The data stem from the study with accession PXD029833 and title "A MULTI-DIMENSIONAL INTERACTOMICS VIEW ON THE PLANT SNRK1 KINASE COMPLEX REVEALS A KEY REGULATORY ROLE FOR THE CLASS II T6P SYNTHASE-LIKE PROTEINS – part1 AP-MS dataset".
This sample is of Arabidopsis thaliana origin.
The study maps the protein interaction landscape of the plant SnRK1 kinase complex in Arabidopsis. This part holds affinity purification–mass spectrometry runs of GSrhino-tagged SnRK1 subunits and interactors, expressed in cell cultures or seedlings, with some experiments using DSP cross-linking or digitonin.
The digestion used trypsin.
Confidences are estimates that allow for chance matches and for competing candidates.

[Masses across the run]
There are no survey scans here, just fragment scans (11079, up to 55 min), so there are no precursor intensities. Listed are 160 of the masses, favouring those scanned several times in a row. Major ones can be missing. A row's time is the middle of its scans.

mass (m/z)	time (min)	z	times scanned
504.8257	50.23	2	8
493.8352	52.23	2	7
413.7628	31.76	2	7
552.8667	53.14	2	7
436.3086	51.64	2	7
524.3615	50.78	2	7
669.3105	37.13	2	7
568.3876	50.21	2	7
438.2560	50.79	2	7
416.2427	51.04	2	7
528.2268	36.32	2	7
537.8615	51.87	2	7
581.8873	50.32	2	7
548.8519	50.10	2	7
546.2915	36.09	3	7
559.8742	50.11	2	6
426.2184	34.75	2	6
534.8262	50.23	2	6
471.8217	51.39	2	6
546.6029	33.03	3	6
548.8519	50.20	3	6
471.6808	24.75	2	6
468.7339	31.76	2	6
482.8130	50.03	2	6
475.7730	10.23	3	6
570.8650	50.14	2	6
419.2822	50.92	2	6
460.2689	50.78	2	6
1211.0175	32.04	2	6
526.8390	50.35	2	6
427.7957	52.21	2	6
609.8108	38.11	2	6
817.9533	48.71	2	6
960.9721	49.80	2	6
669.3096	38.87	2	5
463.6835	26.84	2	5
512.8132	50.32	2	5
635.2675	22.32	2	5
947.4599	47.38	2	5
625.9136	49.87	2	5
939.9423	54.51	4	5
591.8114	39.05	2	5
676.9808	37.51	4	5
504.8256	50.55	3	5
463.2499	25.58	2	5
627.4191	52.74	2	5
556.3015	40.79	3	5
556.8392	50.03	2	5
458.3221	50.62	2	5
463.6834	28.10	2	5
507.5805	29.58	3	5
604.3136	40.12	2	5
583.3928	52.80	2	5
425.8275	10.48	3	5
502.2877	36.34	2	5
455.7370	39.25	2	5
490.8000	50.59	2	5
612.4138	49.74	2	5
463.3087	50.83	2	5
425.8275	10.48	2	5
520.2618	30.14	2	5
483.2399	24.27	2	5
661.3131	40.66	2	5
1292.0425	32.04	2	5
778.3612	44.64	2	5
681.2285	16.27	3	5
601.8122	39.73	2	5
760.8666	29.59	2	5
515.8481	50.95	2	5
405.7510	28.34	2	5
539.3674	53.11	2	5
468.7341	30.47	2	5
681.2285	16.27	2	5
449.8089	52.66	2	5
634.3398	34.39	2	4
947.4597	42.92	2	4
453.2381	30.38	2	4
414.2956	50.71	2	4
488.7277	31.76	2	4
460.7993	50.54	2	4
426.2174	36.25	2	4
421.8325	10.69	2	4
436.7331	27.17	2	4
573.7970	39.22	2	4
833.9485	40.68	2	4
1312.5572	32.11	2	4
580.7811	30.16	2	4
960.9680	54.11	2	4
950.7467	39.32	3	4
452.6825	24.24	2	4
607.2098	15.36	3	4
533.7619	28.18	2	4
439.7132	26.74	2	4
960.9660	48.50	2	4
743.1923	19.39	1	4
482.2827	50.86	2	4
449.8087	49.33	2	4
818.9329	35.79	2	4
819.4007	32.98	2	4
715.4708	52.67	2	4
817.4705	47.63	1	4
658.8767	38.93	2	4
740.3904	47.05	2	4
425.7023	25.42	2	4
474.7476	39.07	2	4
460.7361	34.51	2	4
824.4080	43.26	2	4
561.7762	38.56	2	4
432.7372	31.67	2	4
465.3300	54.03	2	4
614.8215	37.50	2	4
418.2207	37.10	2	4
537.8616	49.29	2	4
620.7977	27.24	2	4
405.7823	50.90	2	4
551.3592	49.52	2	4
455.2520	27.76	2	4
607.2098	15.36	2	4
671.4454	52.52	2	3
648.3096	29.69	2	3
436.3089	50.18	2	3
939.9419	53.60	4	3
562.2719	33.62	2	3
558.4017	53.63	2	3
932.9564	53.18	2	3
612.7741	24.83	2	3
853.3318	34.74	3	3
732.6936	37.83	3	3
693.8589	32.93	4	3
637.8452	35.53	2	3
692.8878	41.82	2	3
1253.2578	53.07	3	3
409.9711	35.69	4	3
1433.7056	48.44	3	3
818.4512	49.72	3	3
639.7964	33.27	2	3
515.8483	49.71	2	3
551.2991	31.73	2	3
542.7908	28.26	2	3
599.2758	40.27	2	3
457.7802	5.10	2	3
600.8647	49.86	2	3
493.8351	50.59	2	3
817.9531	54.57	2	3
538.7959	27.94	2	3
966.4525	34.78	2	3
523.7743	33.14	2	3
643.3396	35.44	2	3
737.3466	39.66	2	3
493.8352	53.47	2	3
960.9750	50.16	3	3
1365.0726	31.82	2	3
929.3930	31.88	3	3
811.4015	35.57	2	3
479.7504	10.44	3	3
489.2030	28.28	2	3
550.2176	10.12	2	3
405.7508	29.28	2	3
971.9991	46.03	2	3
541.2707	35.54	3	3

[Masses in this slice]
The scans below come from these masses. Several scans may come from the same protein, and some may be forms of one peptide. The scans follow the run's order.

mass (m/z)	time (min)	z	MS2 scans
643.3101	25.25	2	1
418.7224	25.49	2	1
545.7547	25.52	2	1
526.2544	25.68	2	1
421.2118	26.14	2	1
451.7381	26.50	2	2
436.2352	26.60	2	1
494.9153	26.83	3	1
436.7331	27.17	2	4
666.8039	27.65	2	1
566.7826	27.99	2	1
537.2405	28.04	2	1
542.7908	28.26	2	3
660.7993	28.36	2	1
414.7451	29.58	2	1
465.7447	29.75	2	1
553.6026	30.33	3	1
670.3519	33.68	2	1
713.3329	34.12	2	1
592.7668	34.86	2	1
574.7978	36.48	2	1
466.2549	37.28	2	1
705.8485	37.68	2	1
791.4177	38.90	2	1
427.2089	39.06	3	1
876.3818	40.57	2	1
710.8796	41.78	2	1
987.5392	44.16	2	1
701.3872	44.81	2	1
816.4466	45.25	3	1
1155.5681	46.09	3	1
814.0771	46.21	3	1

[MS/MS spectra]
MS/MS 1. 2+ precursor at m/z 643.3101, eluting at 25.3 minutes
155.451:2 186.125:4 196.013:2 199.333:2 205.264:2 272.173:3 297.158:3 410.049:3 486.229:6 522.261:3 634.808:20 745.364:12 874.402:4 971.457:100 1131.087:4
Fragment annotation: y7 745.364 | y8 874.402 | y9 971.457 | y9^2 486.229 | b3-H2O 297.158 | prec-NH3^2 634.808 | int(GK) 186.125
Candidates, best first:
1) EGKPEGQENAAR (90%)
Protein: Armadillo repeat only 2 (ARO2, Q9FKW5)

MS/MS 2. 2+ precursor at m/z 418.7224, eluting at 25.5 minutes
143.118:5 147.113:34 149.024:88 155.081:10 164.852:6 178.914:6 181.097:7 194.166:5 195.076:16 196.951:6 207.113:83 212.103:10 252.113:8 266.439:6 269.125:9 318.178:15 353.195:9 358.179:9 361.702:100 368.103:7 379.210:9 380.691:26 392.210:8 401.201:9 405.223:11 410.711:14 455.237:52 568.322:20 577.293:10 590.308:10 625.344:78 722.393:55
Fragment annotation: y1 147.113 | y3 318.178 | y4 455.237 | y5 568.322 | y6 625.344 | y7 722.393 | y7^2 361.702 | b2 212.103 | b3 269.125 | b2-NH3 195.076 | int(PG) 155.081 | int(PGIH) 405.223
Candidates, best first:
1) NPGIHGNK (99%)
Protein: Protein TIC110, chloroplastic (TIC110, Q8LPR9)

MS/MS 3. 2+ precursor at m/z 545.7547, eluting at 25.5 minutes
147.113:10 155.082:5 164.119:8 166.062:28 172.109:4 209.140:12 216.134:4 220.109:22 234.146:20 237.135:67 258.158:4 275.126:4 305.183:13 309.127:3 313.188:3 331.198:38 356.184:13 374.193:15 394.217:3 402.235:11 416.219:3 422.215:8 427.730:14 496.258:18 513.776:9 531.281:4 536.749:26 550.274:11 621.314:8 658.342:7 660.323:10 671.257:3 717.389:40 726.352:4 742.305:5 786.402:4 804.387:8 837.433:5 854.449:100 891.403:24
Fragment annotation: y1 147.113 | y2 234.146 | y3 331.198 | y4 402.235 | y5 531.281 | y6 660.323 | y9 891.403 | y2-H2O 216.134 | y3-H2O 313.188 | b7-H2O 671.257 | b8-H2O 742.305 | a2 172.109 | prec-H2O^2 536.749
Candidates, best first:
1) QASGSEEAPSK (99%)
Protein: Peptidyl-prolyl cis-trans isomerase (At1g26550, A0A178WE75)
Probable co-eluting peptide: VHHGNIQASK (2+), giving b2 237.135 | y3 305.183 | b3 374.193 | b6 658.342 | y7 717.389 | b7 786.402 | y8 854.449

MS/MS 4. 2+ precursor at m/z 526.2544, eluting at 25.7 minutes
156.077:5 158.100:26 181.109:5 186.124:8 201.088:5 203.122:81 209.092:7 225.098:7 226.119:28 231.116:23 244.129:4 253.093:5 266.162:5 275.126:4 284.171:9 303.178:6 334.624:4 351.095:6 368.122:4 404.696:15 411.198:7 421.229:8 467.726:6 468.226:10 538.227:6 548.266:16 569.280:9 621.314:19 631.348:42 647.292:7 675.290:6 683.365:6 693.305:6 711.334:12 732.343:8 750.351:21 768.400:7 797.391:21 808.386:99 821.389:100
Fragment annotation: y2 284.171 | y3 421.229 | y5 621.314 | y6 750.351 | y7 821.389 | y7^2 411.198 | b2 231.116 | y2-H2O 266.162 | y6-H2O 732.343 | a2 203.122 | int(AE) 201.088 | int(HH) 275.126
Candidates, best first:
1) MVAEAEHHK (85%)
2) none of these (15%)
Protein: Protein TIME FOR COFFEE (TIC, Q94KE2)

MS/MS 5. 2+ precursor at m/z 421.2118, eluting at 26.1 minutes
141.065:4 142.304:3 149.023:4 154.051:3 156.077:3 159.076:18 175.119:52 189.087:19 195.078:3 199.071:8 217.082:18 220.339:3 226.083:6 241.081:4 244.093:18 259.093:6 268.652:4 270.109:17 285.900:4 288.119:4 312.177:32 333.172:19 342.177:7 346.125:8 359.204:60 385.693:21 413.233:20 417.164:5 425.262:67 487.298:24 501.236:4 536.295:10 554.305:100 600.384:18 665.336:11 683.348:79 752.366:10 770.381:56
Fragment annotation: y1 175.119 | y2 312.177 | y3 425.262 | y4 554.305 | y5 683.348 | y5^2 342.177 | y6 770.381 | y6^2 385.693 | b2 159.076 | b3 288.119 | b4 417.164 | y4-H2O 536.295 | y4-H2O^2 268.652 | y5-H2O 665.336 | y5-H2O^2 333.172 | y6-H2O 752.366 | b2-H2O 141.065 | b3-H2O 270.109 | int(SE-CO) 189.087 | int(SE-H2O) 199.071 | int(SE) 217.082 | int(EE-H2O) 241.081 | int(EE) 259.093 | int(SEE) 346.125
Candidates, best first:
1) ASEEIHR (99%)
Protein: Conserved oligomeric Golgi complex subunit 1 (COG1, Q9FFF3)

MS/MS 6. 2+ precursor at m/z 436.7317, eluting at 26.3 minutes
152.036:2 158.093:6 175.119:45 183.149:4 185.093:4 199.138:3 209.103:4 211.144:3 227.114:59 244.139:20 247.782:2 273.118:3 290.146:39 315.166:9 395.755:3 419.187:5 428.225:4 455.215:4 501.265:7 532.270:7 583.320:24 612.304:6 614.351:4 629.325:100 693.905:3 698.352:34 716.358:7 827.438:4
Fragment annotation: y1 175.119 | y2 290.146 | y3 419.187 | y4 532.270 | y5 629.325 | y5^2 315.166 | b2 244.139 | b5 583.320 | b6 698.352 | y1-NH3 158.093 | y2-NH3 273.118 | y5-NH3 612.304 | b2-NH3 227.114 | prec-NH3^2 428.225 | int(PI-CO) 183.149 | int(PI) 211.144 | int(PIED) 455.215
Candidates, best first:
1) SRPIEDR (50%)
2) SRPLEDR (50%)
Protein: UDP-glycosyltransferase 79B9 (UGT79B9, Q9FN28)

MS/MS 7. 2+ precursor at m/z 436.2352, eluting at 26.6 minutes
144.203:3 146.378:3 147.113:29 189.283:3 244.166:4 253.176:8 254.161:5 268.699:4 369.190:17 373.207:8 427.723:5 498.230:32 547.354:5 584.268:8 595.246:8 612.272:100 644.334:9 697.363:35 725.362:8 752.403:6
Fragment annotation: y1 147.113 | b2 254.161 | b3 369.190 | b4 498.230 | b5 612.272 | b6 725.362 | b5-NH3 595.246 | a6 697.363 | prec-NH3^2 427.723
Candidates, best first:
1) RPDENIK (98%)
Protein: GTP-binding protein At2g22870 (EMB2001, O81004)

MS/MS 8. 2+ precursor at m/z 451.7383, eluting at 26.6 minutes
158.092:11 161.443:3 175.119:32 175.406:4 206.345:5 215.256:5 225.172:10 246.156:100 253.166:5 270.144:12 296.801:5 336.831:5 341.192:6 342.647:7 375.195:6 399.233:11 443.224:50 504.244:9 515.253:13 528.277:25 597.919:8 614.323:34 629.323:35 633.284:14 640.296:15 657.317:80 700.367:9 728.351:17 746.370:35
Fragment annotation: y1 175.119 | y2 246.156 | y3 375.195 | y4 504.244 | y5 633.284 | y6 746.370 | b3 399.233 | b4 528.277 | b5 657.317 | b6 728.351 | y1-NH3 158.092 | b2-NH3 253.166 | b5-NH3 640.296 | a5 629.323 | prec-NH3^2 443.224
Candidates, best first:
1) RLEEEAR (99%)
Protein: Uncharacterized protein (AXX17_At3g44550, A0A178V8C7)

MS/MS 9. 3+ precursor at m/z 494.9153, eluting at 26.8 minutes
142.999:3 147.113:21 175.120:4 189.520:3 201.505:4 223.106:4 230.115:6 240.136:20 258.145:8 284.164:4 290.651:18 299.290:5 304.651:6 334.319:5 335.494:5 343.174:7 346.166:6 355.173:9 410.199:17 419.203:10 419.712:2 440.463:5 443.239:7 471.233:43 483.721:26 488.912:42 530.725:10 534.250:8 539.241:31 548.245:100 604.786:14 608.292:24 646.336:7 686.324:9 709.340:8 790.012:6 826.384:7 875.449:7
Fragment annotation: y1 147.113 | y5 646.336 | y7 875.449 | b3 343.174 | b4 471.233 | b5 608.292 | b5^2 304.651 | b6 709.340 | b6^2 355.173 | b7^2 419.203 | b8^2 483.721 | b9^2 548.245 | b10^2 604.786 | y2-NH3 258.145 | b6-H2O^2 346.166 | b7-H2O^2 410.199 | b9-H2O^2 539.241 | a4 443.239 | prec-H2O^3 488.912 | int(TQ) 230.115
Candidates, best first:
1) REGQHTQEELQK (99%)
Protein: Uncharacterized protein (Q8LD33)

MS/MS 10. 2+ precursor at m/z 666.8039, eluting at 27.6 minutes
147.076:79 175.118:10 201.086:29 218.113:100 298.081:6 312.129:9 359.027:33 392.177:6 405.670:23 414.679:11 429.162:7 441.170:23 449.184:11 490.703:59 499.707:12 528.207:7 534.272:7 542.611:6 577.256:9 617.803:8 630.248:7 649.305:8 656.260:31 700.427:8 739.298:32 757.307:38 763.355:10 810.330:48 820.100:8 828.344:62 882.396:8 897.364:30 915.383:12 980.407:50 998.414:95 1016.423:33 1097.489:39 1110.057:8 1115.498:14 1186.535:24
Fragment annotation: y1 147.076 | y2 218.113 | b3 312.129 | b4 441.170 | b5 528.207 | b7 656.260 | b8 757.307 | b9 828.344 | b9^2 414.679 | b10 915.383 | b11 1016.423 | b12 1115.498 | b13 1186.535 | y2-NH3 201.086 | b8-H2O 739.298 | b9-H2O 810.330 | b9-H2O^2 405.670 | b10-H2O 897.364 | b10-H2O^2 449.184 | b11-H2O 998.414 | b11-H2O^2 499.707 | b12-H2O 1097.489
Candidates, best first:
1) SSHESGATASTVAQ (99%)
Protein: High mobility group B protein 10 (HMGB10, Q9LTT3)

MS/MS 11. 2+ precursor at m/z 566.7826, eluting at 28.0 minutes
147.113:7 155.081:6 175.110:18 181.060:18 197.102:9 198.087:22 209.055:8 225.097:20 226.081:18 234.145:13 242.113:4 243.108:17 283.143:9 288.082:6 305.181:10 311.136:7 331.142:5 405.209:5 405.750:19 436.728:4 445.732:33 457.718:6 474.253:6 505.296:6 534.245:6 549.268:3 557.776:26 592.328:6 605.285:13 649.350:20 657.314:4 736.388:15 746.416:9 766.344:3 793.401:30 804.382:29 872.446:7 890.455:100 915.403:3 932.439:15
Fragment annotation: y1 147.113 | y2 234.145 | y3 305.181 | y5 505.296 | y6 592.328 | y7 649.350 | y8 736.388 | y9 793.401 | y10 890.455 | y10^2 445.732 | b2 243.108 | y10-H2O 872.446 | y10-H2O^2 436.728 | b2-H2O 225.097 | b2-NH3 226.081 | prec-H2O^2 557.776 | int(PG) 155.081 | int(PGS) 242.113
Candidates, best first:
1) QNPGSGSSLASK (99%)
Protein: Transcriptional corepressor LEUNIG (LUG, Q9FUY2)

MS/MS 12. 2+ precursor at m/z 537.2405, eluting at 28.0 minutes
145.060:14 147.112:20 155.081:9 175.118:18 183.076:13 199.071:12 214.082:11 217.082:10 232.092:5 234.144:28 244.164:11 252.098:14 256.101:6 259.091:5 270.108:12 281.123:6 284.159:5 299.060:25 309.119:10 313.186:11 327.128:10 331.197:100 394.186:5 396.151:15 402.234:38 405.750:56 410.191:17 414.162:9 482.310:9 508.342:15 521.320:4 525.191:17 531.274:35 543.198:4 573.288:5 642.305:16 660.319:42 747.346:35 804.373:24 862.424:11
Relative to scan 3, the neutral mass is about 17.03 Da lighter. The peaks in common include scan 3's y1, y2, y3, y4, y5 and y6.
Fragment annotation: y1 147.112 | y2 234.144 | y3 331.197 | y4 402.234 | y5 531.274 | y6 660.319 | y7 747.346 | y8 804.373 | b2 183.076 | b3 270.108 | b4 327.128 | b5 414.162 | b6 543.198 | y3-H2O 313.186 | y6-H2O 642.305 | b3-H2O 252.098 | b4-H2O 309.119 | b5-H2O 396.151 | b6-H2O 525.191 | a2 155.081 | int(SG) 145.060 | int(SE-H2O) 199.071 | int(SGS-H2O) 214.082 | int(SE) 217.082 | int(SGS) 232.092 | int(EE) 259.091
Candidates, best first:
1) (-17.03)-QASGSEEAPSK (99%)
Protein: Peptidyl-prolyl cis-trans isomerase (At1g26550, A0A178WE75)

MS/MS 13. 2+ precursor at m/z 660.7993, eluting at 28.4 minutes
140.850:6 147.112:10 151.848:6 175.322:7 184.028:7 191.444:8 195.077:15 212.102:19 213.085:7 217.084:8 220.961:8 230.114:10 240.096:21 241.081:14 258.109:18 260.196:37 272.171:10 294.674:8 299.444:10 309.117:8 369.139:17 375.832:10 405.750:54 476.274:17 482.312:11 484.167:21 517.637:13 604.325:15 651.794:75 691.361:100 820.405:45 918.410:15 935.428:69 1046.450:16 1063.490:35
Fragment annotation: y1 147.112 | y2 260.196 | y4 476.274 | y5 604.325 | y6 691.361 | y7 820.405 | y8 935.428 | y9 1063.490 | b2 258.109 | y8-NH3 918.410 | y9-NH3 1046.450 | b2-H2O 240.096 | b2-NH3 241.081 | b3-NH3 369.139 | b4-NH3 484.167 | a2 230.114 | prec-H2O^2 651.794 | int(ES) 217.084
Candidates, best first:
1) QEQDESQSELK (99%)
Protein: Conserved oligomeric Golgi complex subunit 1 (COG1, Q9FFF3)

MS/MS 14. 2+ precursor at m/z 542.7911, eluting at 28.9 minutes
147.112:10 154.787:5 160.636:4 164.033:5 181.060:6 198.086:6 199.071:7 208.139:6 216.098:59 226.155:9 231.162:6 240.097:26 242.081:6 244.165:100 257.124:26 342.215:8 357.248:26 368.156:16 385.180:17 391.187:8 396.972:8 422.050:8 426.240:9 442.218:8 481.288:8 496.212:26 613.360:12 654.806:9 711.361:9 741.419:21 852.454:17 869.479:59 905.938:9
Fragment annotation: y1 147.112 | y2 244.165 | y3 357.248 | y5 613.360 | y6 741.419 | y7 869.479 | b2 216.098 | y2-H2O 226.155 | y7-NH3 852.454 | b2-H2O 198.086 | b2-NH3 199.071 | int(QQ) 257.124 | int(QQQ) 385.180
Candidates, best first:
1) SQQQQQLPK (99%)
Protein: Protein TIME FOR COFFEE (TIC, Q94KE2)

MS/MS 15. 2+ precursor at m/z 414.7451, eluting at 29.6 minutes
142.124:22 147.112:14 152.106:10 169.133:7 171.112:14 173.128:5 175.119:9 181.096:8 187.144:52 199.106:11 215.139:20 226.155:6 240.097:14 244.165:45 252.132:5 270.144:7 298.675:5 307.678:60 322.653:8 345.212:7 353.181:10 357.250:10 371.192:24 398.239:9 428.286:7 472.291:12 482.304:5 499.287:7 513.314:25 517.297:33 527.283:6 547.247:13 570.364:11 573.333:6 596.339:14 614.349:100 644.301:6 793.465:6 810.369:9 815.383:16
Fragment annotation: y1 147.112 | y2 244.165 | y3 345.212 | y5 517.297 | y6 614.349 | y6^2 307.678 | b2 215.139 | y2-H2O 226.155 | y4-H2O 398.239 | y5-H2O 499.287 | y6-H2O 596.339 | y6-H2O^2 298.675 | a2 187.144 | int(TP-CO) 171.112 | int(TP-H2O) 181.096 | int(TP) 199.106 | int(PTA-H2O) 252.132 | int(PTA) 270.144 | int(TPTA) 371.192
Candidates, best first:
1) LTPTATPK (98%)
Protein: hypothetical protein (At1g16520, A0A178W1A5)

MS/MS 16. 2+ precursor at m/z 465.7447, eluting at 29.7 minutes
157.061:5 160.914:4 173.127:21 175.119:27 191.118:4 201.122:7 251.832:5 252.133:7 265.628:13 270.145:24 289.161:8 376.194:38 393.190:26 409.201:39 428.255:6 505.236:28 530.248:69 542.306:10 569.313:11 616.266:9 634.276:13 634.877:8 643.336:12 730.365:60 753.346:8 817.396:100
Fragment annotation: y1 175.119 | y3 393.190 | y4 530.248 | y4^2 265.628 | y5 643.336 | y6 730.365 | y7 817.396 | y7^2 409.201 | b2 201.122 | b3-H2O 270.145 | a2 173.127
Candidates, best first:
1) ISSIHSMR (99%)
Protein: Uncharacterized protein T12C14_230 (T12C14_230, Q9LZN7)

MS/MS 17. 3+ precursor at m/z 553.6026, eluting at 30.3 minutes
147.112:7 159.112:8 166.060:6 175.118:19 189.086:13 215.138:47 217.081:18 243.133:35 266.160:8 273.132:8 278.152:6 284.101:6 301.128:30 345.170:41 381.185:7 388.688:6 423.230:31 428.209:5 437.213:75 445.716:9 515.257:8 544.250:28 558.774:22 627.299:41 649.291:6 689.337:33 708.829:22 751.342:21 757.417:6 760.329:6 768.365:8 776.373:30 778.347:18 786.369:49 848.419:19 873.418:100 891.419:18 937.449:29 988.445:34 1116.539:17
Fragment annotation: y1 175.118 | y3 423.230 | y5 689.337 | y5^2 345.170 | y6 776.373 | y6^2 388.688 | y7 873.418 | y7^2 437.213 | y8 988.445 | y9 1116.539 | y9^2 558.774 | y10^2 627.299 | y11^2 708.829 | b2 243.133 | b6 786.369 | y7-H2O^2 428.209 | b6-H2O 768.365 | a2 215.138 | int(HK) 266.160 | int(YH-CO) 273.132 | int(YH) 301.128 | int(HKD) 381.185 | int(YHKD) 544.250
Candidates, best first:
1) LEYHKDPSHETFR (99%)
Protein: Protein transport protein SEC23 G (SEC23G, Q84WI4)

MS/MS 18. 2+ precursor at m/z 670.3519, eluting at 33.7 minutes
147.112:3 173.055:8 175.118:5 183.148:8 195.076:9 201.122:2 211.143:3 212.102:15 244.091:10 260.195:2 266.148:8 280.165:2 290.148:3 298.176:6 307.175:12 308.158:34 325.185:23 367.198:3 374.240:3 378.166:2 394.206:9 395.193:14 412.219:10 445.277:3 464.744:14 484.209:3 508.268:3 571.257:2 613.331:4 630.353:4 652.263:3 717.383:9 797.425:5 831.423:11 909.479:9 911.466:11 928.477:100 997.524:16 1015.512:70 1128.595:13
Fragment annotation: y1 147.112 | y2 260.195 | y3 374.240 | y4 445.277 | y6 630.353 | y7 717.383 | y8 831.423 | y9 928.477 | y9^2 464.744 | y10 1015.512 | y10^2 508.268 | y11 1128.595 | y12^2 613.331 | b2 212.102 | b3 325.185 | b4 412.219 | y9-NH3 911.466 | b2-NH3 195.076 | b3-H2O 307.175 | b3-NH3 308.158 | b4-H2O 394.206 | b4-NH3 395.193 | int(PL-CO) 183.148 | int(LS) 201.122 | int(PL) 211.143 | int(PLS-H2O) 280.165 | int(PLS) 298.176
Candidates, best first:
1) NPLSPNSGQANLK (99%)
Protein: Uncharacterized protein (AXX17_At3g44550, A0A178V8C7)

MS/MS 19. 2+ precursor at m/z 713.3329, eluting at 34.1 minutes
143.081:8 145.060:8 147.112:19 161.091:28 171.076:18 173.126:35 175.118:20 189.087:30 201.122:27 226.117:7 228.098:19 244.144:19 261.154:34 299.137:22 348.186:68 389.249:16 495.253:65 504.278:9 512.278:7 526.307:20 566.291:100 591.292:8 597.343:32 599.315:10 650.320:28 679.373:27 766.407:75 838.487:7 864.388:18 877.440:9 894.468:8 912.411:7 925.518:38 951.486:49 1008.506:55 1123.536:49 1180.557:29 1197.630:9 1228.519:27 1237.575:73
Fragment annotation: y1 147.112 | y2 261.154 | y3 348.186 | y4 495.253 | y5 566.291 | y6 679.373 | y7 766.407 | y8 894.468 | y9 951.486 | y10 1008.506 | y11 1123.536 | y12 1180.557 | y13 1237.575 | b2 189.087 | y8-NH3 877.440 | b2-H2O 171.076 | b3-H2O 228.098 | a2 161.091 | int(SG) 145.060 | int(SI-CO) 173.126 | int(SI) 201.122
Candidates, best first:
1) TSGGN(+0.98)GGQSIAFSNK (98%)
Protein: Protein TIME FOR COFFEE (TIC, Q94KE2)

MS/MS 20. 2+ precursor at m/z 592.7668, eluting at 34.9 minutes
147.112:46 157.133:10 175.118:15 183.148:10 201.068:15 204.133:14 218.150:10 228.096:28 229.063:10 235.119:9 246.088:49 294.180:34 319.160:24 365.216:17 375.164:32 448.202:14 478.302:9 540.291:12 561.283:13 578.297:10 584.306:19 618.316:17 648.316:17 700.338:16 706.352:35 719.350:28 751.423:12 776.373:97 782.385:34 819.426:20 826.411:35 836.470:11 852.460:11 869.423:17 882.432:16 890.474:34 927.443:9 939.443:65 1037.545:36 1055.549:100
Fragment annotation: y1 147.112 | y2 204.133 | y3 319.160 | y4 448.202 | y5 561.283 | y6 648.316 | y7 719.350 | y8 776.373 | y9 939.443 | b2 246.088 | b2-NH3 229.063
Candidates, best first:
1) MNYGASLEDGK (99%)
Protein: Protein TIME FOR COFFEE (TIC, Q94KE2)

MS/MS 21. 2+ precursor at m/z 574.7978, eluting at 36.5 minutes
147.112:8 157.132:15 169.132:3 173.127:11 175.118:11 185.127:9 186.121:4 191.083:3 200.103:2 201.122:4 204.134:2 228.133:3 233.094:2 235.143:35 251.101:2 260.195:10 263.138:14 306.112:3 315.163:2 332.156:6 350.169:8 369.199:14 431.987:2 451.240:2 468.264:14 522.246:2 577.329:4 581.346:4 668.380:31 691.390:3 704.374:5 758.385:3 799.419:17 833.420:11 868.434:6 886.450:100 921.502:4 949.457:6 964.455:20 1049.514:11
Fragment annotation: y1 175.118 | y3 369.199 | y4 468.264 | y5 581.346 | y6 668.380 | y7 799.419 | y8 886.450 | y9 1049.514 | b2 263.138 | b3 350.169 | y4-NH3 451.240 | y8-H2O 868.434 | b3-H2O 332.156 | a2 235.143 | int(SL-CO) 173.127 | int(SL) 201.122 | int(YS) 251.101 | int(SMS) 306.112
Candidates, best first:
1) VYSMSLVGHR (99%)
Protein: Mitotic checkpoint protein BUB3.1 (BUB3.1, Q9LJN8)

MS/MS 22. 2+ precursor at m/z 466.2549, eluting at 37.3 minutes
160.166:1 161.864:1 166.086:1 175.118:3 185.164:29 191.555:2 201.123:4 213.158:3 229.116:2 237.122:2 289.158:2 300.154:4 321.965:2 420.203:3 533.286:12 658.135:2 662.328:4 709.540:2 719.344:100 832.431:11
Fragment annotation: y1 175.118 | y2 289.158 | y3 420.203 | y4 533.286 | y5 662.328 | y6 719.344 | y7 832.431 | b2 213.158 | a2 185.164 | int(IGE) 300.154
Candidates, best first:
1) VIGELMNR (99%)
Protein: S5 DRBM domain-containing protein (At1g64880, A0A178WD24)

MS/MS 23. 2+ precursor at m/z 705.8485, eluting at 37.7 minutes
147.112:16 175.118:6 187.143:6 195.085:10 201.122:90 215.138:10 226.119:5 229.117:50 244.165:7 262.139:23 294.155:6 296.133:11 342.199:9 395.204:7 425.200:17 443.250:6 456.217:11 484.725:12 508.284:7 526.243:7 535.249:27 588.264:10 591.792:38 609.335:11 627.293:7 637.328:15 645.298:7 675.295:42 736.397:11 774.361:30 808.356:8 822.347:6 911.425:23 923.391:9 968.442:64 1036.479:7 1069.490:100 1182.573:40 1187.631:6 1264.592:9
Fragment annotation: y1 147.112 | y2 262.139 | y3 425.200 | y4 588.264 | y5 675.295 | y6 774.361 | y7 911.425 | y7^2 456.217 | y8 968.442 | y8^2 484.725 | y9 1069.490 | y9^2 535.249 | y10 1182.573 | y10^2 591.792 | b2 229.117 | b3 342.199 | b4 443.250 | b6 637.328 | b7 736.397 | y9-H2O^2 526.243 | a2 201.122 | a6 609.335 | int(IT-CO) 187.143 | int(GH) 195.085 | int(IT) 215.138 | int(GHV) 294.155 | int(TGH) 296.133 | int(TGHV) 395.204
Candidates, best first:
1) DIITGHVSYYDK (99%)
Protein: Protein transport protein SEC23 G (SEC23G, Q84WI4)

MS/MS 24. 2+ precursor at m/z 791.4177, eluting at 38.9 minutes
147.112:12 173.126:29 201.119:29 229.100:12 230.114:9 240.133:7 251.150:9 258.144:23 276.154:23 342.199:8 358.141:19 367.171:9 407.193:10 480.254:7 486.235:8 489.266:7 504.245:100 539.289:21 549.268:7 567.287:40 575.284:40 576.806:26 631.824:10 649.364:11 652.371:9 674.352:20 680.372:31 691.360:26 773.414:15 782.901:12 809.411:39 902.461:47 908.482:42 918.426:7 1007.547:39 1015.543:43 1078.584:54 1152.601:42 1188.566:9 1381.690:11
Fragment annotation: y1 147.112 | y2 276.154 | y3 407.193 | y4 504.245 | y5 575.284 | y6 674.352 | y7 773.414 | y8 902.461 | y9 1015.543 | y10 1152.601 | y10^2 576.806 | y12^2 691.360 | b5 567.287 | b6 680.372 | b7 809.411 | b8 908.482 | b9 1007.547 | b10 1078.584 | y2-H2O 258.144 | y4-H2O 486.235 | y11-H2O^2 631.824 | a2 173.126 | a5 539.289 | a6 652.371 | prec-NH3^2 782.901 | int(PM) 229.100 | int(TQ) 230.114 | int(HI) 251.150 | int(IEV) 342.199 | int(PME) 358.141 | int(TQH) 367.171 | int(ITQH) 480.254
Candidates, best first:
1) SITQHIEVVAPMEK (99%)
Protein: DEAD-box ATP-dependent RNA helicase 14 (RH14, Q8H136)

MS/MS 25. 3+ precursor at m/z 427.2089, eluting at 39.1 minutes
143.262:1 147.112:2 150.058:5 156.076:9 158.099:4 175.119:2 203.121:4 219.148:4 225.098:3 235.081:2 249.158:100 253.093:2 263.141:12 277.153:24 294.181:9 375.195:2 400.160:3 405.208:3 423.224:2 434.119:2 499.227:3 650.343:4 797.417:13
Fragment annotation: no ion series assigned
Candidates, best first: no confident match

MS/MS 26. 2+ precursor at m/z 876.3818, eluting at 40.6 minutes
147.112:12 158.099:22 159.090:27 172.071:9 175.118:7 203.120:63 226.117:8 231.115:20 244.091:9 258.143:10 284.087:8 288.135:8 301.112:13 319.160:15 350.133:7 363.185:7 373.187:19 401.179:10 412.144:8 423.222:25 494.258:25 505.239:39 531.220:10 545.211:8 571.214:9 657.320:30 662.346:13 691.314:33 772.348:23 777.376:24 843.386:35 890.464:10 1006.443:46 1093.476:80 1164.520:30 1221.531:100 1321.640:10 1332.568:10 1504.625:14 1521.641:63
Fragment annotation: y1 147.112 | y3 423.222 | y4 494.258 | y5 657.320 | y6 772.348 | y7 843.386 | y8 1006.443 | y9 1093.476 | y10 1164.520 | y11 1221.531 | y14 1521.641 | b2 231.115 | b3 288.135 | b5 531.220 | y2-H2O 258.143 | y12-H2O 1332.568 | y14-NH3 1504.625 | b6-NH3 571.214 | a2 203.120 | int(GN) 172.071 | int(NE) 244.091 | int(GNE) 301.112 | int(YAD) 350.133
Candidates, best first:
1) MVGNEGASYADYAFEK (99%)
Protein: Pentatricopeptide repeat-containing protein At3g02490, mitochondrial (C24_LOCUS22266, A0A5S9Y4W8)

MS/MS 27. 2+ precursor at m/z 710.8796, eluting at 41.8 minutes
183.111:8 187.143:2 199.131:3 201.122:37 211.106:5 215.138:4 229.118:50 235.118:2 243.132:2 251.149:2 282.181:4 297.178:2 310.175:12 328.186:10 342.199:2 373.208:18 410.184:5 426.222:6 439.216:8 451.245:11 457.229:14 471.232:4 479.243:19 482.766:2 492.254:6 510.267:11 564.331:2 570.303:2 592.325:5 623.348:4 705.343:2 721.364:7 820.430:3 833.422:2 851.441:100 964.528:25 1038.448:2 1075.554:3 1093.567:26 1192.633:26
Fragment annotation: y3 373.208 | y4 510.267 | y5 623.348 | y7 851.441 | y7^2 426.222 | y8 964.528 | y8^2 482.766 | y9 1093.567 | y10 1192.633 | b2 229.118 | b3 328.186 | b4 457.229 | b5 570.303 | y4-H2O 492.254 | y7-H2O 833.422 | y9-H2O 1075.554 | b2-H2O 211.106 | b3-H2O 310.175 | b4-H2O 439.216 | a2 201.122 | int(EL-CO) 215.138 | int(HP) 235.118 | int(EL) 243.132 | int(LH) 251.149 | int(VEL) 342.199 | int(PMLH) 479.243
Candidates, best first:
1) EVVELPMLHPEK (99%)
Protein: 26S proteasome regulatory subunit 7 homolog A (RPT1A, Q9SSB5) (or a close relative)

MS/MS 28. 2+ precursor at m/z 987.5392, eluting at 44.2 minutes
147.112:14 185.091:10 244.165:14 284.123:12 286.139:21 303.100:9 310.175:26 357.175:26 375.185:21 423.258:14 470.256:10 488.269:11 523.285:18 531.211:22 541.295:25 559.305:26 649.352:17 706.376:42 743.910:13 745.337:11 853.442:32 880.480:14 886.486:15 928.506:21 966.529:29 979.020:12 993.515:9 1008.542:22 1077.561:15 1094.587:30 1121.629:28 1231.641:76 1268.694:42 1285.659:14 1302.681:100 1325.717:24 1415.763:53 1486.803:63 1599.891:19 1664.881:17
Fragment annotation: y1 147.112 | y2 310.175 | y3 423.258 | y5 649.352 | y6 706.376 | y7 853.442 | y8 966.529 | y9 1094.587 | y10 1231.641 | y11 1302.681 | y12 1415.763 | y13 1486.803 | y13^2 743.910 | y14 1599.891 | y16^2 886.486 | b4 375.185 | b5 488.269 | b6 559.305 | b9 880.480 | b10 1008.542 | b11 1121.629 | b12 1268.694 | b13 1325.717 | b16 1664.881 | y9-NH3 1077.561 | y11-NH3 1285.659 | y17-NH3^2 928.506 | b2-H2O 185.091 | b3-H2O 286.139 | b4-H2O 357.175 | b5-H2O 470.256 | b6-H2O 541.295 | prec-NH3^2 979.020 | int(GPE) 284.123
Candidates, best first:
1) TTTALAIAHQLFGPELYK (99%)
Protein: Replication factor C subunit 4 (RFC4, Q93ZX1)

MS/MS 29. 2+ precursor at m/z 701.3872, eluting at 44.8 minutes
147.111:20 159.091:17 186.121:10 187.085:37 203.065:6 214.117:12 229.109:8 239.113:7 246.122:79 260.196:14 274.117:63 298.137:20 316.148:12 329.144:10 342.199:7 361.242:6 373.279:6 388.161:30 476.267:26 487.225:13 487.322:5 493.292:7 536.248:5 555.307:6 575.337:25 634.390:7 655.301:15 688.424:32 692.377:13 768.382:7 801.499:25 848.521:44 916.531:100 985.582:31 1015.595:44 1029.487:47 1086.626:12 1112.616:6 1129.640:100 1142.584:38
Fragment annotation: y1 147.111 | y2 260.196 | y3 373.279 | y4 487.322 | y5 634.390 | y7 848.521 | y8 985.582 | y8^2 493.292 | y9 1086.626 | b2 203.065 | b3 316.148 | b6 655.301 | b7 768.382 | b9 1029.487 | b10 1142.584 | b3-H2O 298.137 | b5-H2O 536.248 | prec-H2O^2 692.377
Candidates, best first:
1) DSLTHTLFNLIK (99%)
Protein: Uncharacterized protein T21H19_130 (T21H19_130, Q9LF07)

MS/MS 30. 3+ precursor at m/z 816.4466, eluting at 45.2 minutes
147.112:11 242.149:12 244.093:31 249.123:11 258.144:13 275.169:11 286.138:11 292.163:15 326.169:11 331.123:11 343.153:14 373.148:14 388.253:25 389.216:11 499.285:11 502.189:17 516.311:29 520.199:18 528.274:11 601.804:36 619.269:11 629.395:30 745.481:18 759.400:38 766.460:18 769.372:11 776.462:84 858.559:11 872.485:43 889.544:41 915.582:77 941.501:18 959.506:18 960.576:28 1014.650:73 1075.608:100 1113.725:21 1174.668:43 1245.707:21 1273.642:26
Fragment annotation: y1 147.112 | y2 275.169 | y3 388.253 | y4 516.311 | y5 629.395 | y6 776.462 | y7 889.544 | y8 960.576 | y9 1075.608 | y10 1174.668 | y11 1245.707 | b7 759.400 | b8 872.485 | b9 959.506 | b11^2 601.804 | b12 1273.642 | y2-NH3 258.144 | y4-NH3 499.285 | b9-H2O 941.501 | b10-H2O^2 528.274 | int(LQ) 242.149 | int(NE) 244.093 | int(AVD) 286.138 | int(YK) 292.163 | int(PLD) 326.169 | int(SNE) 331.123 | int(YKP) 389.216
Candidates, best first:
1) AAYKPLDISNEAVDAIFLQLQK (99%)
Protein: DDB1- and CUL4-associated factor homolog 1 (DCAF1, Q9M086)

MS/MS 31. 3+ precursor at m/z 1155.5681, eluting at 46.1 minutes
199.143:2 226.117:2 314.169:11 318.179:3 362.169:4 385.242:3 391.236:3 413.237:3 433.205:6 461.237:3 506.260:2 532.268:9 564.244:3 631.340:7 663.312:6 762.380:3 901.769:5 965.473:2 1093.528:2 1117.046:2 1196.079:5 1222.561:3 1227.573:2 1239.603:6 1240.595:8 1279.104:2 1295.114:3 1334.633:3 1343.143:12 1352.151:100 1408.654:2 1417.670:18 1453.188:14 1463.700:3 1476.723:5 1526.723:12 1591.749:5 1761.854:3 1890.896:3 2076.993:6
Fragment annotation: y3 391.236 | y4 506.260 | y8 965.473 | y9 1093.528 | y10 1240.595 | y12 1476.723 | y13 1591.749 | y15 1761.854 | y16 1890.896 | y18 2076.993 | y20^2 1117.046 | y22^2 1196.079 | y23^2 1239.603 | y25^2 1352.151 | y26^2 1417.670 | y27^2 1453.188 | y28^2 1526.723 | b2 199.143 | b3 314.169 | b4 413.237 | b6 631.340 | b7 762.380 | y24-NH3^2 1295.114 | y25-H2O^2 1343.143 | y26-H2O^2 1408.654 | a4 385.242 | int(PQ) 226.117 | int(VFA) 318.179 | int(DVF) 362.169 | int(DVFA) 433.205 | int(VDVF) 461.237
Candidates, best first:
1) VVDVFAMPQSGTGVSVEAVDHVFQTNMLDMLK (99%)
Protein: 26S proteasome non-ATPase regulatory subunit 14 homolog (RPN11, Q9LT08)

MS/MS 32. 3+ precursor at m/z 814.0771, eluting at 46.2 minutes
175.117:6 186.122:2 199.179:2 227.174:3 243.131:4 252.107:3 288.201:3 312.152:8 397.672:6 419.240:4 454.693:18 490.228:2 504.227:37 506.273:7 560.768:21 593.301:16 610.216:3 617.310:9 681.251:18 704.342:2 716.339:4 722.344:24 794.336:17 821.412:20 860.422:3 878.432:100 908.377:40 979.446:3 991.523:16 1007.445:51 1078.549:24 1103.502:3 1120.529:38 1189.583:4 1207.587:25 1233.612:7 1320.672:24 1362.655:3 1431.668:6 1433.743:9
Fragment annotation: y1 175.117 | y2 288.201 | y3 419.240 | y4 506.273 | y5 593.301 | y6 722.344 | y7 821.412 | y8 878.432 | y9 991.523 | y10 1078.549 | y11 1207.587 | y12 1320.672 | y13 1433.743 | b2 252.107 | b6 610.216 | b7 681.251 | b8 794.336 | b8^2 397.672 | b9 908.377 | b9^2 454.693 | b10 1007.445 | b10^2 504.227 | b11 1120.529 | b11^2 560.768 | b12 1233.612 | b12^2 617.310 | b13 1362.655 | y8-H2O 860.422 | y11-H2O 1189.583 | b11-NH3 1103.502 | b14-H2O 1431.668 | b14-H2O^2 716.339 | a10 979.446 | int(II-CO) 199.179 | int(II) 227.174 | int(IE) 243.131
Candidates, best first:
1) NHGGEDAINVIIESLGVESSMIR (99%)
Protein: Uncharacterized protein T12C14_230 (T12C14_230, Q9LZN7)

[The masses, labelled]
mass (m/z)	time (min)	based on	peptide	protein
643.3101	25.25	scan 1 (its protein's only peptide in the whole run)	EGKPEGQENAAR	ARO2 (rests on one peptide)
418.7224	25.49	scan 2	NPGIHGNK	TIC110
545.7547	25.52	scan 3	QASGSEEAPSK	Peptidyl-prolyl cis-trans isomerase (A0A178WE75)
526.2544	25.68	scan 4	MVAEAEHHK	TIC
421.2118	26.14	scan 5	ASEEIHR	COG1
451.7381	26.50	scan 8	RLEEEAR	Uncharacterized protein (A0A178V8C7)
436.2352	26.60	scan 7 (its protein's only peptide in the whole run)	RPDENIK	EMB2001 (rests on one peptide)
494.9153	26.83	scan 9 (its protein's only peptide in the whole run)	REGQHTQEELQK	Uncharacterized protein (Q8LD33) (rests on one peptide)
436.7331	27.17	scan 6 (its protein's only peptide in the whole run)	SRPIEDR (I or L uncertain)	UGT79B9 (rests on one peptide)
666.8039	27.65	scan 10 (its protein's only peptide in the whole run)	SSHESGATASTVAQ	HMGB10 (rests on one peptide)
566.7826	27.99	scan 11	QNPGSGSSLASK	LUG
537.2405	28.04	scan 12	(-17.03)-QASGSEEAPSK	Peptidyl-prolyl cis-trans isomerase (A0A178WE75)
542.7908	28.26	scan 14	SQQQQQLPK	TIC
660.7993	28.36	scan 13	QEQDESQSELK	COG1
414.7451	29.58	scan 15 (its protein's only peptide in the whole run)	LTPTATPK	hypothetical protein (A0A178W1A5) (rests on one peptide)
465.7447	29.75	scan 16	ISSIHSMR	Uncharacterized protein T12C14_230 (Q9LZN7)
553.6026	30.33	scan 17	LEYHKDPSHETFR	SEC23G
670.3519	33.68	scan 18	NPLSPNSGQANLK	Uncharacterized protein (A0A178V8C7)
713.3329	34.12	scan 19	TSGGN(+0.98)GGQSIAFSNK	TIC
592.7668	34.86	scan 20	MNYGASLEDGK	TIC
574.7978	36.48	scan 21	VYSMSLVGHR	BUB3.1
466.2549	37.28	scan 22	VIGELMNR	S5 DRBM domain-containing protein (A0A178WD24)
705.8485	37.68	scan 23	DIITGHVSYYDK	SEC23G
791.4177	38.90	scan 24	SITQHIEVVAPMEK	RH14
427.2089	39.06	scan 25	unknown	-
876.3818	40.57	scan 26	MVGNEGASYADYAFEK	Pentatricopeptide repeat-containing protein At3g02490, mitochondrial (A0A5S9Y4W8)
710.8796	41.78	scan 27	EVVELPMLHPEK	RPT1A (or a close relative)
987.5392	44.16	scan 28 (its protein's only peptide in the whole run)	TTTALAIAHQLFGPELYK	RFC4 (rests on one peptide)
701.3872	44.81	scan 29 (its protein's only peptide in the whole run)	DSLTHTLFNLIK	Uncharacterized protein T21H19_130 (Q9LF07) (rests on one peptide)
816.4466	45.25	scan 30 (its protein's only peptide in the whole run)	AAYKPLDISNEAVDAIFLQLQK	DCAF1 (rests on one peptide)
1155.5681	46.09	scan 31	VVDVFAMPQSGTGVSVEAVDHVFQTNMLDMLK	RPN11
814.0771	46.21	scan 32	NHGGEDAINVIIESLGVESSMIR	Uncharacterized protein T12C14_230 (Q9LZN7)

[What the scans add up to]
- Scans 4, 14, 19 and 20: 4 peptides of Protein TIME FOR COFFEE (TIC, Q94KE2). These scans cover residues 551-559, 1082-1092, 1120-1134 and 1425-1433 of its 1550 residues.
- Scans 5 and 13: 2 peptides of Conserved oligomeric Golgi complex subunit 1 (COG1, Q9FFF3). These scans cover residues 753-763 and 781-787 of its 1068 residues.
- Scans 8 and 18: 2 peptides of Uncharacterized protein (AXX17_At3g44550, A0A178V8C7). These scans cover residues 556-562 and 1468-1480 of its 2221 residues.
- Scans 16 and 32: 2 peptides of Uncharacterized protein T12C14_230 (T12C14_230, Q9LZN7). These scans cover residues 205-212 and 234-256 of its 342 residues.
- Scans 17 and 23: 2 peptides of Protein transport protein SEC23 G (SEC23G, Q84WI4). These scans cover residues 351-362 and 704-716 of its 794 residues.